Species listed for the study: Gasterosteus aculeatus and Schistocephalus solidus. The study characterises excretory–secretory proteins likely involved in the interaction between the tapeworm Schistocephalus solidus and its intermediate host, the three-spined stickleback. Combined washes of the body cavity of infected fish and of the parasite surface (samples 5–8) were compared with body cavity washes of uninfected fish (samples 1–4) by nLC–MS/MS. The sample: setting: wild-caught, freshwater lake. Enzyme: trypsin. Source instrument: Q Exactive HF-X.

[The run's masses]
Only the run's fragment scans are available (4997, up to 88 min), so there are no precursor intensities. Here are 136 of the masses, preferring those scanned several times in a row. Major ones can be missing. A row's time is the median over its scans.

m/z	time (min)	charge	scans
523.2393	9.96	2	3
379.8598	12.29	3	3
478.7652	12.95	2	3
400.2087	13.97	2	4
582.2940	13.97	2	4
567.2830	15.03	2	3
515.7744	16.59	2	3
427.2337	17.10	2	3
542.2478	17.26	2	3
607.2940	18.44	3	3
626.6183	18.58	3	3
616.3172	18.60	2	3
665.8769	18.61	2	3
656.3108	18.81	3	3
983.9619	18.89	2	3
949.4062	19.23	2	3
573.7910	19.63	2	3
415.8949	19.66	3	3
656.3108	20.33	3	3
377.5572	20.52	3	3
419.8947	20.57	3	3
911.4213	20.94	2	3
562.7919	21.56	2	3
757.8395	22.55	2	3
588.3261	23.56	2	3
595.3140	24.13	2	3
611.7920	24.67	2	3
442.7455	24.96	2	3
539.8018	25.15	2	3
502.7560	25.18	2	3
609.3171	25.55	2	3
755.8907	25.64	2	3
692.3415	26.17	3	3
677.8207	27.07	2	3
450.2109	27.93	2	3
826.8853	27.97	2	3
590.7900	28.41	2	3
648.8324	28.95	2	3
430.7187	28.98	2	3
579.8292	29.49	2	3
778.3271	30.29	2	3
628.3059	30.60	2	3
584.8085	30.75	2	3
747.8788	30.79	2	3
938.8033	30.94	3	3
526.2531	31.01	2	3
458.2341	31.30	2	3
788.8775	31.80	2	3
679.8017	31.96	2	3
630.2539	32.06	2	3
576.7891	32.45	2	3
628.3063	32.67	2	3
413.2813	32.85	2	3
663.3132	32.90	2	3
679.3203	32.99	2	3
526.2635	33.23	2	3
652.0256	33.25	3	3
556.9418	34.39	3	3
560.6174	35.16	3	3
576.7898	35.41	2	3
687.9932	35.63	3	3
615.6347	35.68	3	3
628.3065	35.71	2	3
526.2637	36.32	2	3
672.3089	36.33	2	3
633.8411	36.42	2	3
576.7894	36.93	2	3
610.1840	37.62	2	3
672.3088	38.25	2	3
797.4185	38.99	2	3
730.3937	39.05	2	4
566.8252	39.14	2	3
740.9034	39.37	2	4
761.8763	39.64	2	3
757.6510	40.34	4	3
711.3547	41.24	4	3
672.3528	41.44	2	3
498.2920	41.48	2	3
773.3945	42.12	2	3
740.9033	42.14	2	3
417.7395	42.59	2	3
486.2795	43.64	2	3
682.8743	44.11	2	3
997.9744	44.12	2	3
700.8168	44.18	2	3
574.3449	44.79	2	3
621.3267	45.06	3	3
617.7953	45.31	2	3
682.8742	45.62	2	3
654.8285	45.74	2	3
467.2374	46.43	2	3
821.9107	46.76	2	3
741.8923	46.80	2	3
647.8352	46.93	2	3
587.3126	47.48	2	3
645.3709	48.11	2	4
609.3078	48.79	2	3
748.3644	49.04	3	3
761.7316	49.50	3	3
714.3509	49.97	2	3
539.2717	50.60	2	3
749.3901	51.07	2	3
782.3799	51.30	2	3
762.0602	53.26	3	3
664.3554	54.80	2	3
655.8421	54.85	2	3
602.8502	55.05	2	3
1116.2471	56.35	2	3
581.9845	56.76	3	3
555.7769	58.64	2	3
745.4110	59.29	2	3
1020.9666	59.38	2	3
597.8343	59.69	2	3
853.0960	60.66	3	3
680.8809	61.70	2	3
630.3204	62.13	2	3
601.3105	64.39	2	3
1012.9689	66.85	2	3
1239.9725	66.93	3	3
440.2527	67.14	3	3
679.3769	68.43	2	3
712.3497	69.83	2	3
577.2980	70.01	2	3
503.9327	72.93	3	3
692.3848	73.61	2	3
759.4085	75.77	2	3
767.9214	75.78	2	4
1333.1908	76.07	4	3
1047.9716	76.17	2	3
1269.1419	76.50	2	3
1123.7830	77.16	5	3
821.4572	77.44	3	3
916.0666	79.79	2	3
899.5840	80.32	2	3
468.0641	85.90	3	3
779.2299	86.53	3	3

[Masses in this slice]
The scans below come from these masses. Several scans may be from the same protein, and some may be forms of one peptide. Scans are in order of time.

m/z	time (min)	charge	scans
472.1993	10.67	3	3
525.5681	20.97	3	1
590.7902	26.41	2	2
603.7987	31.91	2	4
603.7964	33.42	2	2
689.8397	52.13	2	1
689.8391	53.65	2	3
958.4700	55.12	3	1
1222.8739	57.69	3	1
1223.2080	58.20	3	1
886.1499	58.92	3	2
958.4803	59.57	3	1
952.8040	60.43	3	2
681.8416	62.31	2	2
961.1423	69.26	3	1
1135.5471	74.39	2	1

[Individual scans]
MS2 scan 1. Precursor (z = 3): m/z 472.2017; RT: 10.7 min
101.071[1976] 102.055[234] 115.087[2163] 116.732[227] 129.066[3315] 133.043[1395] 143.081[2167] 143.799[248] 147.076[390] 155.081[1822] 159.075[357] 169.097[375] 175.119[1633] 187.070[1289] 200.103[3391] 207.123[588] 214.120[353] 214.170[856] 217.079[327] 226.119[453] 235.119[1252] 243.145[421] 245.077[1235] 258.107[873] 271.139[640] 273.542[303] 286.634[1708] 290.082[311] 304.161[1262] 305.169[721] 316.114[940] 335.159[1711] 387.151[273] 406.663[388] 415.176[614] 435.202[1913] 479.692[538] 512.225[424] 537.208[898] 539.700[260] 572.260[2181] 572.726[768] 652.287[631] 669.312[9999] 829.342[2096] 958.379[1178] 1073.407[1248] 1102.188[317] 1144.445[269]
Fragment assignments: 175.119 [y(1)+ +R]; 304.161 [y(2)+ +E]; 435.202 [y(3)+ +M]; 572.260 [y(4)+ +H]; 286.634 [y(4)++]; 669.312 [y(5)+ +P]; 335.159 [y(5)++]; 829.342 [y(6)+ +C(cam)]; 415.176 [y(6)++]; 958.379 [y(7)+ +E]; 479.692 [y(7)++]; 1073.407 [y(8)+ +D]; 537.208 [y(8)++]; 1144.445 [y(9)+ +A]; 572.726 [y(9)++]; 129.066 [b(2)+ +GA]; 200.103 [b(3)+ +A]; 271.139 [b(4)+ +A]; 652.287 [y(5)-NH3+]; 406.663 [y(6)-NH3++]; 101.071 [a(2)+]; 243.145 [a(4)+]; 115.087 [internal AA-CO]; 143.081 [internal AA]; 159.075 [internal AD-CO]; 187.070 [internal AD]; 207.123 [internal PH-CO]; 214.120 [internal AAA]; 217.079 [internal DE-CO]; 235.119 [internal PH]; 245.077 [internal DE]; 258.107 [internal AAD]; 290.082 [internal EC(cam)]; 316.114 [internal ADE]; 387.151 [internal AADE]; 102.055 [immonium E]; 133.043 [immonium C(cam)]
ID: GAAAADEC(cam)PHMER [99%]
Protein: Cystatin domain-containing protein (A0AAQ4PPN2)

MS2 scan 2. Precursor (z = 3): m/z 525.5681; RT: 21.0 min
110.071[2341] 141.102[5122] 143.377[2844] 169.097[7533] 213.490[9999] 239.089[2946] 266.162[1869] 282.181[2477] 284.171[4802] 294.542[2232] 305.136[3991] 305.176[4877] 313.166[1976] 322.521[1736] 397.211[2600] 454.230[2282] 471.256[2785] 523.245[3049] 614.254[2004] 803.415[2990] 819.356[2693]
Fragment assignments: 284.171 [y(2)+ +HK]; 819.356 [y(7)+]; 169.097 [b(2)+ +(+26)-AA]; 282.181 [b(3)+ +L]; 397.211 [b(4)+ +D]; 454.230 [b(5)+ +G]; 614.254 [b(6)+ +C(cam)]; 266.162 [y(2)-H2O+]; 141.102 [a(2)+]; 110.071 [immonium H]
ID: (+26)-AALDGC(cam)AAADSFDHK [90%]
Protein: Parvalbumin (A0AAQ4S5Y2)

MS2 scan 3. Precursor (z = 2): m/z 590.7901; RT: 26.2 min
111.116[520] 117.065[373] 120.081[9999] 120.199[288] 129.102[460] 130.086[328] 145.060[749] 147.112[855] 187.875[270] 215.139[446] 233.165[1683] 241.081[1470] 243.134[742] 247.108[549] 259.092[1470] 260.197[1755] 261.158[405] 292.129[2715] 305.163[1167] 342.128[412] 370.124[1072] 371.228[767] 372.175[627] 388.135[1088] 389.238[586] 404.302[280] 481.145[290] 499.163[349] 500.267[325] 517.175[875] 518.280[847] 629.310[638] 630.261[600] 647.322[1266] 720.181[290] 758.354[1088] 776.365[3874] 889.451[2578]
Fragment assignments: 147.112 [y(1)+ +K]; 260.197 [y(2)+ +L]; 389.238 [y(3)+ +E]; 518.280 [y(4)+ +E]; 647.322 [y(5)+ +E]; 776.365 [y(6)+ +E]; 889.451 [y(7)+ +I]; 145.060 [b(2)+ +SG]; 292.129 [b(3)+ +F]; 129.102 [y(1)-H2O+]; 130.086 [y(1)-NH3+]; 371.228 [y(3)-H2O+]; 500.267 [y(4)-H2O+]; 629.310 [y(5)-H2O+]; 758.354 [y(6)-H2O+]; 117.065 [a(2)+]; 215.139 [internal IE-CO]; 233.165 [internal FI-CO]; 241.081 [internal EE-H2O]; 243.134 [internal IE]; 259.092 [internal EE]; 261.158 [internal FI]; 370.124 [internal EEE-H2O]; 372.175 [internal IEE]; 388.135 [internal EEE]; 517.175 [internal EEEE]; 120.081 [immonium F]
ID: SGFIEEEELK [99%]
Protein: Parvalbumin (A0AAQ4S5Y2)

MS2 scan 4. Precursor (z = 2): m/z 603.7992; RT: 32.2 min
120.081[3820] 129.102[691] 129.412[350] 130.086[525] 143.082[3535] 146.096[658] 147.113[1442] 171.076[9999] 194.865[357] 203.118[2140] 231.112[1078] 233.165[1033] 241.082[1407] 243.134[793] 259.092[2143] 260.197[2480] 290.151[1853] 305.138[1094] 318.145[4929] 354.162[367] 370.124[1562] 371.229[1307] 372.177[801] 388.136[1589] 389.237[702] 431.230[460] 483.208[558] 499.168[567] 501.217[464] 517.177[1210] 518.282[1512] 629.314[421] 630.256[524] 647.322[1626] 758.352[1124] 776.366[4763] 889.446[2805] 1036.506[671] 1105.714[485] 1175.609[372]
Relative to scan 3, this peptide measures about 26.02 Da heavier. Recurring here: that scan's y(1)+, y(2)+, y(3)+, y(4)+, y(5)+, y(6)+ and y(7)+. Shifted by that mass: that scan's b(2)+ to 171.076, b(3)+ to 318.145.
Fragment assignments: 147.113 [y(1)+ +K]; 260.197 [y(2)+ +L]; 389.237 [y(3)+ +E]; 518.282 [y(4)+ +E]; 647.322 [y(5)+ +E]; 776.366 [y(6)+ +E]; 889.446 [y(7)+ +I]; 1036.506 [y(8)+ +F]; 171.076 [b(2)+ +(+26)-SG]; 318.145 [b(3)+ +F]; 431.230 [b(4)+ +I]; 129.102 [y(1)-H2O+]; 130.086 [y(1)-NH3+]; 371.229 [y(3)-H2O+]; 629.314 [y(5)-H2O+]; 758.352 [y(6)-H2O+]; 143.082 [a(2)+]; 290.151 [a(3)+]; 241.082 [internal EE-H2O]; 243.134 [internal IE]; 259.092 [internal EE]; 370.124 [internal EEE-H2O]; 372.177 [internal IEE]; 388.136 [internal EEE]; 501.217 [internal IEEE]; 517.177 [internal EEEE]; 120.081 [immonium F]
ID: (+26)-SGFIEEEELK [90%]
Protein: Parvalbumin (A0AAQ4S5Y2)

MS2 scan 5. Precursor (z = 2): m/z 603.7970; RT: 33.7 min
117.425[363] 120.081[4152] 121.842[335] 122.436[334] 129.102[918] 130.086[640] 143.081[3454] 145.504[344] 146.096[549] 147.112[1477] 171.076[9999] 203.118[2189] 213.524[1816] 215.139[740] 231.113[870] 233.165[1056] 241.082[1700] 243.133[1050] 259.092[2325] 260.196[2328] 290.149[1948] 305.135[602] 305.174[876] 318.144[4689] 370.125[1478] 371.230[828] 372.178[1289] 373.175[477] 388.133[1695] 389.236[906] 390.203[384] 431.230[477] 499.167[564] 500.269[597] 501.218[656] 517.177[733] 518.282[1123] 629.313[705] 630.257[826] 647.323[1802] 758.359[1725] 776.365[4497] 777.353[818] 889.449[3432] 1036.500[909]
Same precursor as scan 4, but 2 min later. Recurring here: scan 4's b(4)+, y(1)+, y(2)+, y(3)+, y(4)+, y(5)+, y(6)+ and y(7)+.
Fragment assignments: 147.112 [y(1)+ +K]; 260.196 [y(2)+ +L]; 389.236 [y(3)+ +E]; 518.282 [y(4)+ +E]; 647.323 [y(5)+ +E]; 776.365 [y(6)+ +E]; 889.449 [y(7)+ +I]; 171.076 [b(2)+ +(+26)-SG]; 318.144 [b(3)+ +F]; 431.230 [b(4)+ +I]; 129.102 [y(1)-H2O+]; 130.086 [y(1)-NH3+]; 371.230 [y(3)-H2O+]; 500.269 [y(4)-H2O+]; 629.313 [y(5)-H2O+]; 758.359 [y(6)-H2O+]; 143.081 [a(2)+]; 290.149 [a(3)+]; 215.139 [internal IE-CO]; 241.082 [internal EE-H2O]; 243.133 [internal IE]; 259.092 [internal EE]; 370.125 [internal EEE-H2O]; 372.178 [internal IEE]; 388.133 [internal EEE]; 390.203 [internal FIE]; 501.218 [internal IEEE]; 517.177 [internal EEEE]; 120.081 [immonium F]
ID: (+26)-SGFIEEEELK [90%]
Protein: Parvalbumin (A0AAQ4S5Y2)

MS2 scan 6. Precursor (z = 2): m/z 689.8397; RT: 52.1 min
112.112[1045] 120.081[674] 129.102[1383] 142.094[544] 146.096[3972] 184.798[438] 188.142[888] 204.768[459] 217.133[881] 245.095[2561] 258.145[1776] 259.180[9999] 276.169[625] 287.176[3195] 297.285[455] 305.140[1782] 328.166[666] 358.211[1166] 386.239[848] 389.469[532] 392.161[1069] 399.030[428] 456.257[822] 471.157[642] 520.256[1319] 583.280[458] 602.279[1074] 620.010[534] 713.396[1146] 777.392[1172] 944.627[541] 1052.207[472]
Fragment assignments: 258.145 [y(3)+ +PAA]; 386.239 [y(4)+ +K]; 777.392 [y(7)+ +PM(ox)F]; 287.176 [b(2)+ +(+26)-LF]; 358.211 [b(3)+ +A]; 602.279 [b(5)+ +ED]; 713.396 [y(7)-CH4SO+]; 112.112 [a(1)+]; 259.180 [a(2)+]; 245.095 [internal PM(ox)]; 276.169 [internal FK]; 392.161 [internal PM(ox)F]; 520.256 [internal PM(ox)FK]; 120.081 [immonium F]
ID: (+26)-LFAEDPM(ox)FKPAA [40%]
Protein: Cystatin domain-containing protein (A0AAQ4PPN2), if the peptide is right

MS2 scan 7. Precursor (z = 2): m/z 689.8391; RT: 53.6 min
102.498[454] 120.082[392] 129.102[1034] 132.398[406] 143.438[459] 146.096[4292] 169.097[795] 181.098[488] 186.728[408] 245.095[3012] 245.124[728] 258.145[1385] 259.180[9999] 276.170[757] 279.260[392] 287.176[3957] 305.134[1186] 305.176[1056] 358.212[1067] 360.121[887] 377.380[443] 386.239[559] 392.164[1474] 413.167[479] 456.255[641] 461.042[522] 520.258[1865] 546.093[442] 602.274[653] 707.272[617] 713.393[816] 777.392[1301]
Fragment assignments: 258.145 [y(3)+ +PAA]; 386.239 [y(4)+ +K]; 777.392 [y(7)+ +PM(ox)F]; 287.176 [b(2)+ +(+26)-LF]; 358.212 [b(3)+ +A]; 602.274 [b(5)+ +ED]; 713.393 [y(7)-CH4SO+]; 259.180 [a(2)+]; 169.097 [internal PA]; 245.095 [internal PM(ox)]; 276.170 [internal FK]; 360.121 [internal DPM(ox)]; 392.164 [internal PM(ox)F]; 413.167 [internal AEDP]; 520.258 [internal PM(ox)FK]; 120.082 [immonium F]
ID: (+26)-LFAEDPM(ox)FKPAA [40%]
Protein: Cystatin domain-containing protein (A0AAQ4PPN2), if the peptide is right

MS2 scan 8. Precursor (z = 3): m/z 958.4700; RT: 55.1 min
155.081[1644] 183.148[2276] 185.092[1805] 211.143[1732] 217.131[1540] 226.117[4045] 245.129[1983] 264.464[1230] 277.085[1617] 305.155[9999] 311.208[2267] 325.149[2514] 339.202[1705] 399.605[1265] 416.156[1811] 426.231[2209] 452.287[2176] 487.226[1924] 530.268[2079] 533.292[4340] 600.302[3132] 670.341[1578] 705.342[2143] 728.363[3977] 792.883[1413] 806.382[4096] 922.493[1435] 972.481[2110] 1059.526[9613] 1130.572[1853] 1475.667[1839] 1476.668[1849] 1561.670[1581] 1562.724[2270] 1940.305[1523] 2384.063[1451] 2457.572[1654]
Fragment assignments: 533.292 [y(5)+]; 705.342 [y(7)+ +GD]; 806.382 [y(8)+ +T]; 1059.526 [y(11)+ +PGV]; 530.268 [y(11)++]; 1130.572 [y(12)+ +A]; 277.085 [b(2)+ +M(ox)E]; 487.226 [b(4)+ +PI]; 600.302 [b(5)+ +I]; 728.363 [b(6)+ +Q]; 972.481 [b(8)+ +PF]; 226.117 [internal PGA]; 339.202 [internal IQP]; 416.156 [internal PSC(cam)A]; 426.231 [internal PGAIS]; 452.287 [internal PIIQ]
ID: M(ox)EPIIQPFPGAISPSC(cam)APGVTGDSGLEK picked at isotope +2 [90%]
Protein: Cystatin domain-containing protein (A0AAQ4PPN2)

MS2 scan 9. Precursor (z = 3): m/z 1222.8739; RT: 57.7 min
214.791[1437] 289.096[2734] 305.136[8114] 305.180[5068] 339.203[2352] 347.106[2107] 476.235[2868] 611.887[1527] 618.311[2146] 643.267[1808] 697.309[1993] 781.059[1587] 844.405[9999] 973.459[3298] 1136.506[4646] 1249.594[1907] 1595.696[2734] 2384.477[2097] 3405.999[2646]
Fragment assignments: 476.235 [y(4)+]; 618.311 [y(6)+ +AA]; 844.405 [y(8)+ +PE]; 973.459 [y(9)+ +E]; 1136.506 [y(10)+ +Y]; 1249.594 [y(11)+ +I]; 1595.696 [y(14)+ +GC(cam)E]; 289.096 [internal C(cam)Q]; 339.203 [internal PLQ]
ID: GFC(cam)QASIYYPLQGDGEANVGC(cam)EIYEPEAAEAEK picked at isotope +1 [60%]
Protein: Cystatin domain-containing protein (A0AAQ4PPN2), if the peptide is right

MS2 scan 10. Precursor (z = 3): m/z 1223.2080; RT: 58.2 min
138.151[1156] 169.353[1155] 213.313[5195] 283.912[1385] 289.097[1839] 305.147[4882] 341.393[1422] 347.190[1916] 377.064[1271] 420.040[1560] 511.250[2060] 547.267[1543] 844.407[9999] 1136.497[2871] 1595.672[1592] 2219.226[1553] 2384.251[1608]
Fragment assignments: 347.190 [y(3)+ +AEK]; 547.267 [y(5)+ +AE]; 844.407 [y(8)+ +PEA]; 1136.497 [y(10)+ +YE]; 1595.672 [y(14)+]; 511.250 [internal PLQGD]
ID: GFC(cam)QASIYYPLQGDGEANVGC(cam)EIYEPEAAEAEK picked at isotope +2 [60%]
Protein: Cystatin domain-containing protein (A0AAQ4PPN2), if the peptide is right

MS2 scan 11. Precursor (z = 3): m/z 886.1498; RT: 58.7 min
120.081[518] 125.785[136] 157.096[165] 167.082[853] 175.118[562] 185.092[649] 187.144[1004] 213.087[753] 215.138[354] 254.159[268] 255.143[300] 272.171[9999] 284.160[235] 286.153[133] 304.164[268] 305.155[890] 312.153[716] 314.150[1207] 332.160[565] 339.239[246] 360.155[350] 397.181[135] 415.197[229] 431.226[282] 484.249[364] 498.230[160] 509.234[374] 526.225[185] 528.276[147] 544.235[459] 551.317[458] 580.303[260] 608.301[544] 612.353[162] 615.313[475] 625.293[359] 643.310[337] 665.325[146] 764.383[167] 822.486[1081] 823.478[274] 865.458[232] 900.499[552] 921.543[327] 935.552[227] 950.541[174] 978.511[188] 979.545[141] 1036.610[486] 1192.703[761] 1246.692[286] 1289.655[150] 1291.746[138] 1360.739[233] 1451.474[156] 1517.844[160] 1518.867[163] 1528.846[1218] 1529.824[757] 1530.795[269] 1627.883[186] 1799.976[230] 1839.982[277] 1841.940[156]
Fragment assignments: 175.118 [y(1)+ +R]; 272.171 [y(2)+ +P]; 484.249 [y(4)+ +PD]; 612.353 [y(5)+ +K]; 822.486 [y(7)+ +PL]; 935.552 [y(8)+ +L]; 1036.610 [y(9)+ +T]; 1192.703 [y(11)+ +GV]; 1517.844 [y(14)+ +PEV]; 1799.976 [y(18)+]; 900.499 [y(18)++]; 215.138 [b(2)+ +TL]; 254.159 [y(2)-H2O+]; 255.143 [y(2)-NH3+]; 528.276 [b(5)-H2O+]; 187.144 [a(2)+]; 157.096 [internal VG]; 167.082 [internal PS-H2O]; 185.092 [internal PS]; 213.087 [internal PD]; 312.153 [internal PDV]; 314.150 [internal PSF-H2O]; 332.160 [internal PSF]; 339.239 [internal PLK]; 360.155 [internal FPD]; 509.234 [internal PAGGPE]; 544.235 [internal PSFPD]; 551.317 [internal PLKPD]; 643.310 [internal PSFPDV]; 120.081 [immonium F]
ID: TLPSFPDVPAGGPEVGVTLPLKPDPR [90%]
Protein: Cystatin domain-containing protein (A0AAQ4PPN2)

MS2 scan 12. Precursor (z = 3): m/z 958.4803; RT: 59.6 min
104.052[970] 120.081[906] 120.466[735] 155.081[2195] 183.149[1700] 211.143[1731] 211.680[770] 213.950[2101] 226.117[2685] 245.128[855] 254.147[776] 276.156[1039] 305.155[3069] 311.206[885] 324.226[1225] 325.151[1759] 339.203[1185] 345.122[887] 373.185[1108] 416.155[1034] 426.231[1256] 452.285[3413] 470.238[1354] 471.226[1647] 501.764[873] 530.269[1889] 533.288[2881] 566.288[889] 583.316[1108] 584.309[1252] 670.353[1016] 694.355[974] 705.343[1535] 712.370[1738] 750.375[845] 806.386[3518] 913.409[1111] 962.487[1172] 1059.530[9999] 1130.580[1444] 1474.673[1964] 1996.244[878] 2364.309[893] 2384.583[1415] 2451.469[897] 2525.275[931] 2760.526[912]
Fragment assignments: 276.156 [y(2)+ +EK]; 533.288 [y(5)+ +SGL]; 705.343 [y(7)+ +GD]; 806.386 [y(8)+ +T]; 962.487 [y(10)+ +GV]; 1059.530 [y(11)+ +P]; 530.269 [y(11)++]; 1130.580 [y(12)+ +A]; 1474.673 [y(15)+ +PSC(cam)]; 471.226 [b(4)+]; 584.309 [b(5)+ +I]; 712.370 [b(6)+ +Q]; 694.355 [b(6)-H2O+]; 155.081 [internal PG]; 183.149 [internal PI-CO]; 211.143 [internal PI]; 226.117 [internal QP]; 245.128 [internal PF]; 254.147 [internal PGV]; 324.226 [internal PII]; 339.203 [internal IQP]; 345.122 [internal PSC(cam)]; 373.185 [internal QPF]; 452.285 [internal PIIQ]; 104.052 [immonium M]; 120.081 [immonium F]
ID: MEPIIQPFP(ox)GAISPSC(cam)APGVTGDSGLEK picked at isotope +2 [85%] / MEPIIQP(ox)FPGAISPSC(cam)APGVTGDSGLEK picked at isotope +2 [5%]
Protein: Cystatin domain-containing protein (A0AAQ4PPN2)

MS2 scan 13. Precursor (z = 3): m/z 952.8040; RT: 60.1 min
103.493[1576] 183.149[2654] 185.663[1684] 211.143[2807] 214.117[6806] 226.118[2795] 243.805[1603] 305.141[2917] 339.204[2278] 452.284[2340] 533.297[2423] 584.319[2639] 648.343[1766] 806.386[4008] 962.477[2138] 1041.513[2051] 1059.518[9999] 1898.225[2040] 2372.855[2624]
Fragment assignments: 533.297 [y(5)+]; 806.386 [y(8)+ +TGD]; 962.477 [y(10)+ +GV]; 1059.518 [y(11)+ +P]; 584.319 [b(5)+]; 1041.513 [y(11)-H2O+]; 183.149 [internal PI-CO]; 211.143 [internal PI]; 226.118 [internal QP]; 339.204 [internal IQP]; 452.284 [internal PIIQ]
ID: MEPIIQPFPGAISPSC(cam)APGVTGDSGLEK picked at isotope +1 [60%]
Protein: Cystatin domain-containing protein (A0AAQ4PPN2), if the peptide is right

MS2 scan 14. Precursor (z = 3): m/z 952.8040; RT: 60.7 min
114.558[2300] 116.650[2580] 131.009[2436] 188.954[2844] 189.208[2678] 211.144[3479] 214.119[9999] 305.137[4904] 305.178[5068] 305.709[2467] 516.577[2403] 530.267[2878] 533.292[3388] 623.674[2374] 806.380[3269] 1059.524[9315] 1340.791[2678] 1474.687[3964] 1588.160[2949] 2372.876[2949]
Fragment assignments: 533.292 [y(5)+]; 806.380 [y(8)+ +TGD]; 1059.524 [y(11)+ +PGV]; 530.267 [y(11)++]; 1474.687 [y(15)+]
ID: MEPIIQPFPGAISPSC(cam)APGVTGDSGLEK picked at isotope +1 [60%]
Protein: Cystatin domain-containing protein (A0AAQ4PPN2), if the peptide is right

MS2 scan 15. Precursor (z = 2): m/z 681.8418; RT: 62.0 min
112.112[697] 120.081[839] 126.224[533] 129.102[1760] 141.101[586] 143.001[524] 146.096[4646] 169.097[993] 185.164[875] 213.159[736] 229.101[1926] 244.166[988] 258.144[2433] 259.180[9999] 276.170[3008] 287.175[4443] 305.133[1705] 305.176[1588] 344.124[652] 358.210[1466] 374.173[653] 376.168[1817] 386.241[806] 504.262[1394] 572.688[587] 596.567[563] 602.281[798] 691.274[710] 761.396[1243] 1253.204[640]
Fragment assignments: 258.144 [y(3)+ +PAA]; 386.241 [y(4)+ +K]; 761.396 [y(7)+ +PMF]; 287.175 [b(2)+ +(+26)-LF]; 358.210 [b(3)+ +A]; 602.281 [b(5)+ +ED]; 112.112 [a(1)+]; 259.180 [a(2)+]; 141.101 [internal PA-CO]; 169.097 [internal PA]; 229.101 [internal PM]; 276.170 [internal FK]; 344.124 [internal DPM]; 376.168 [internal PMF]; 504.262 [internal PMFK]; 120.081 [immonium F]
ID: (+26)-LFAEDPMFKPAA [40%]
Protein: Cystatin domain-containing protein (A0AAQ4PPN2), if the peptide is right

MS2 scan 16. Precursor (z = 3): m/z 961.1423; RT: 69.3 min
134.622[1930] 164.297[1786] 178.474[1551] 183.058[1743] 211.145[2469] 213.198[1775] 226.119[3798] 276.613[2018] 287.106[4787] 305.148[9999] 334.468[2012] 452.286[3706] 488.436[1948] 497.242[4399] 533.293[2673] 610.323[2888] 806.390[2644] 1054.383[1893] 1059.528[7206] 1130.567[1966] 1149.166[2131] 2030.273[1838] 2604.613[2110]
Fragment assignments: 533.293 [y(5)+]; 806.390 [y(8)+ +TGD]; 1059.528 [y(11)+ +PGV]; 1130.567 [y(12)+ +A]; 287.106 [b(2)+ +(+26)-ME]; 497.242 [b(4)+ +PI]; 610.323 [b(5)+ +I]; 226.119 [internal PGA]; 452.286 [internal PIIQ]
ID: (+26)-MEPIIQPFPGAISPSC(cam)APGVTGDSGLEK [40%]
Protein: Cystatin domain-containing protein (A0AAQ4PPN2), if the peptide is right

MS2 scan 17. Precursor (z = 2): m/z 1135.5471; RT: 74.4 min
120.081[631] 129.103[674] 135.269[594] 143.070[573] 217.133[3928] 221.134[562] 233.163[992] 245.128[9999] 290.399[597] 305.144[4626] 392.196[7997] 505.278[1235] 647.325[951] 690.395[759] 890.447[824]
Fragment assignments: 647.325 [y(5)+]; 245.128 [b(2)+ +(+26)-AF]; 392.196 [b(3)+ +F]; 505.278 [b(4)+ +I]; 129.103 [y(1)-H2O+]; 217.133 [a(2)+]; 120.081 [immonium F]
ID: (+26)-AFFIIDQDNSGFIEEEELK [40%]
Protein: Parvalbumin (A0AAQ4S5Y2), if the peptide is right

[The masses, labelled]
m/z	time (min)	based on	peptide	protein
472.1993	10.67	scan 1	GAAAADEC(cam)PHMER	Cystatin domain-containing protein (A0AAQ4PPN2)
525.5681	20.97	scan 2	(+26)-AALDGC(cam)AAADSFDHK	Parvalbumin (A0AAQ4S5Y2)
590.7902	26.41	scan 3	SGFIEEEELK	Parvalbumin (A0AAQ4S5Y2)
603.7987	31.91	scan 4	(+26)-SGFIEEEELK	Parvalbumin (A0AAQ4S5Y2)
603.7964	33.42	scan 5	(+26)-SGFIEEEELK	Parvalbumin (A0AAQ4S5Y2)
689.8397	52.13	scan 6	(+26)-LFAEDPM(ox)FKPAA (only a guess)	Cystatin domain-containing protein (A0AAQ4PPN2), if the peptide is right
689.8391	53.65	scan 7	(+26)-LFAEDPM(ox)FKPAA (only a guess)	Cystatin domain-containing protein (A0AAQ4PPN2), if the peptide is right
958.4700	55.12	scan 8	M(ox)EPIIQPFPGAISPSC(cam)APGVTGDSGLEK picked at isotope +2	Cystatin domain-containing protein (A0AAQ4PPN2)
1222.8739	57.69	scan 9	GFC(cam)QASIYYPLQGDGEANVGC(cam)EIYEPEAAEAEK picked at isotope +1 (uncertain)	Cystatin domain-containing protein (A0AAQ4PPN2), if the peptide is right
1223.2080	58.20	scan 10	GFC(cam)QASIYYPLQGDGEANVGC(cam)EIYEPEAAEAEK picked at isotope +2 (uncertain)	Cystatin domain-containing protein (A0AAQ4PPN2), if the peptide is right
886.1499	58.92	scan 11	TLPSFPDVPAGGPEVGVTLPLKPDPR	Cystatin domain-containing protein (A0AAQ4PPN2)
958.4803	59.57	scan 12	MEPIIQPFP(ox)GAISPSC(cam)APGVTGDSGLEK picked at isotope +2 (site uncertain)	Cystatin domain-containing protein (A0AAQ4PPN2)
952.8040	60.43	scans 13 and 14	MEPIIQPFPGAISPSC(cam)APGVTGDSGLEK picked at isotope +1 (uncertain)	Cystatin domain-containing protein (A0AAQ4PPN2), if the peptide is right
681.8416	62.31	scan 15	(+26)-LFAEDPMFKPAA (only a guess)	Cystatin domain-containing protein (A0AAQ4PPN2), if the peptide is right
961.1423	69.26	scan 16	(+26)-MEPIIQPFPGAISPSC(cam)APGVTGDSGLEK (only a guess)	Cystatin domain-containing protein (A0AAQ4PPN2), if the peptide is right
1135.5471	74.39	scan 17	(+26)-AFFIIDQDNSGFIEEEELK (only a guess)	Parvalbumin (A0AAQ4S5Y2), if the peptide is right

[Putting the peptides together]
- Scans 1, 8, 11 and 12: 3 peptides of Cystatin domain-containing protein (A0AAQ4PPN2). These scans cover residues 153-165, 357-382 and 387-414 of its 426 residues. Scans 6, 7, 9, 10, 13, 14, 15 and 16 may belong here too.
- Scans 2, 3, 4 and 5: 2 peptides of Parvalbumin (A0AAQ4S5Y2). These scans cover residues 14-28 and 56-65 of its 109 residues. Scan 17 may belong here too.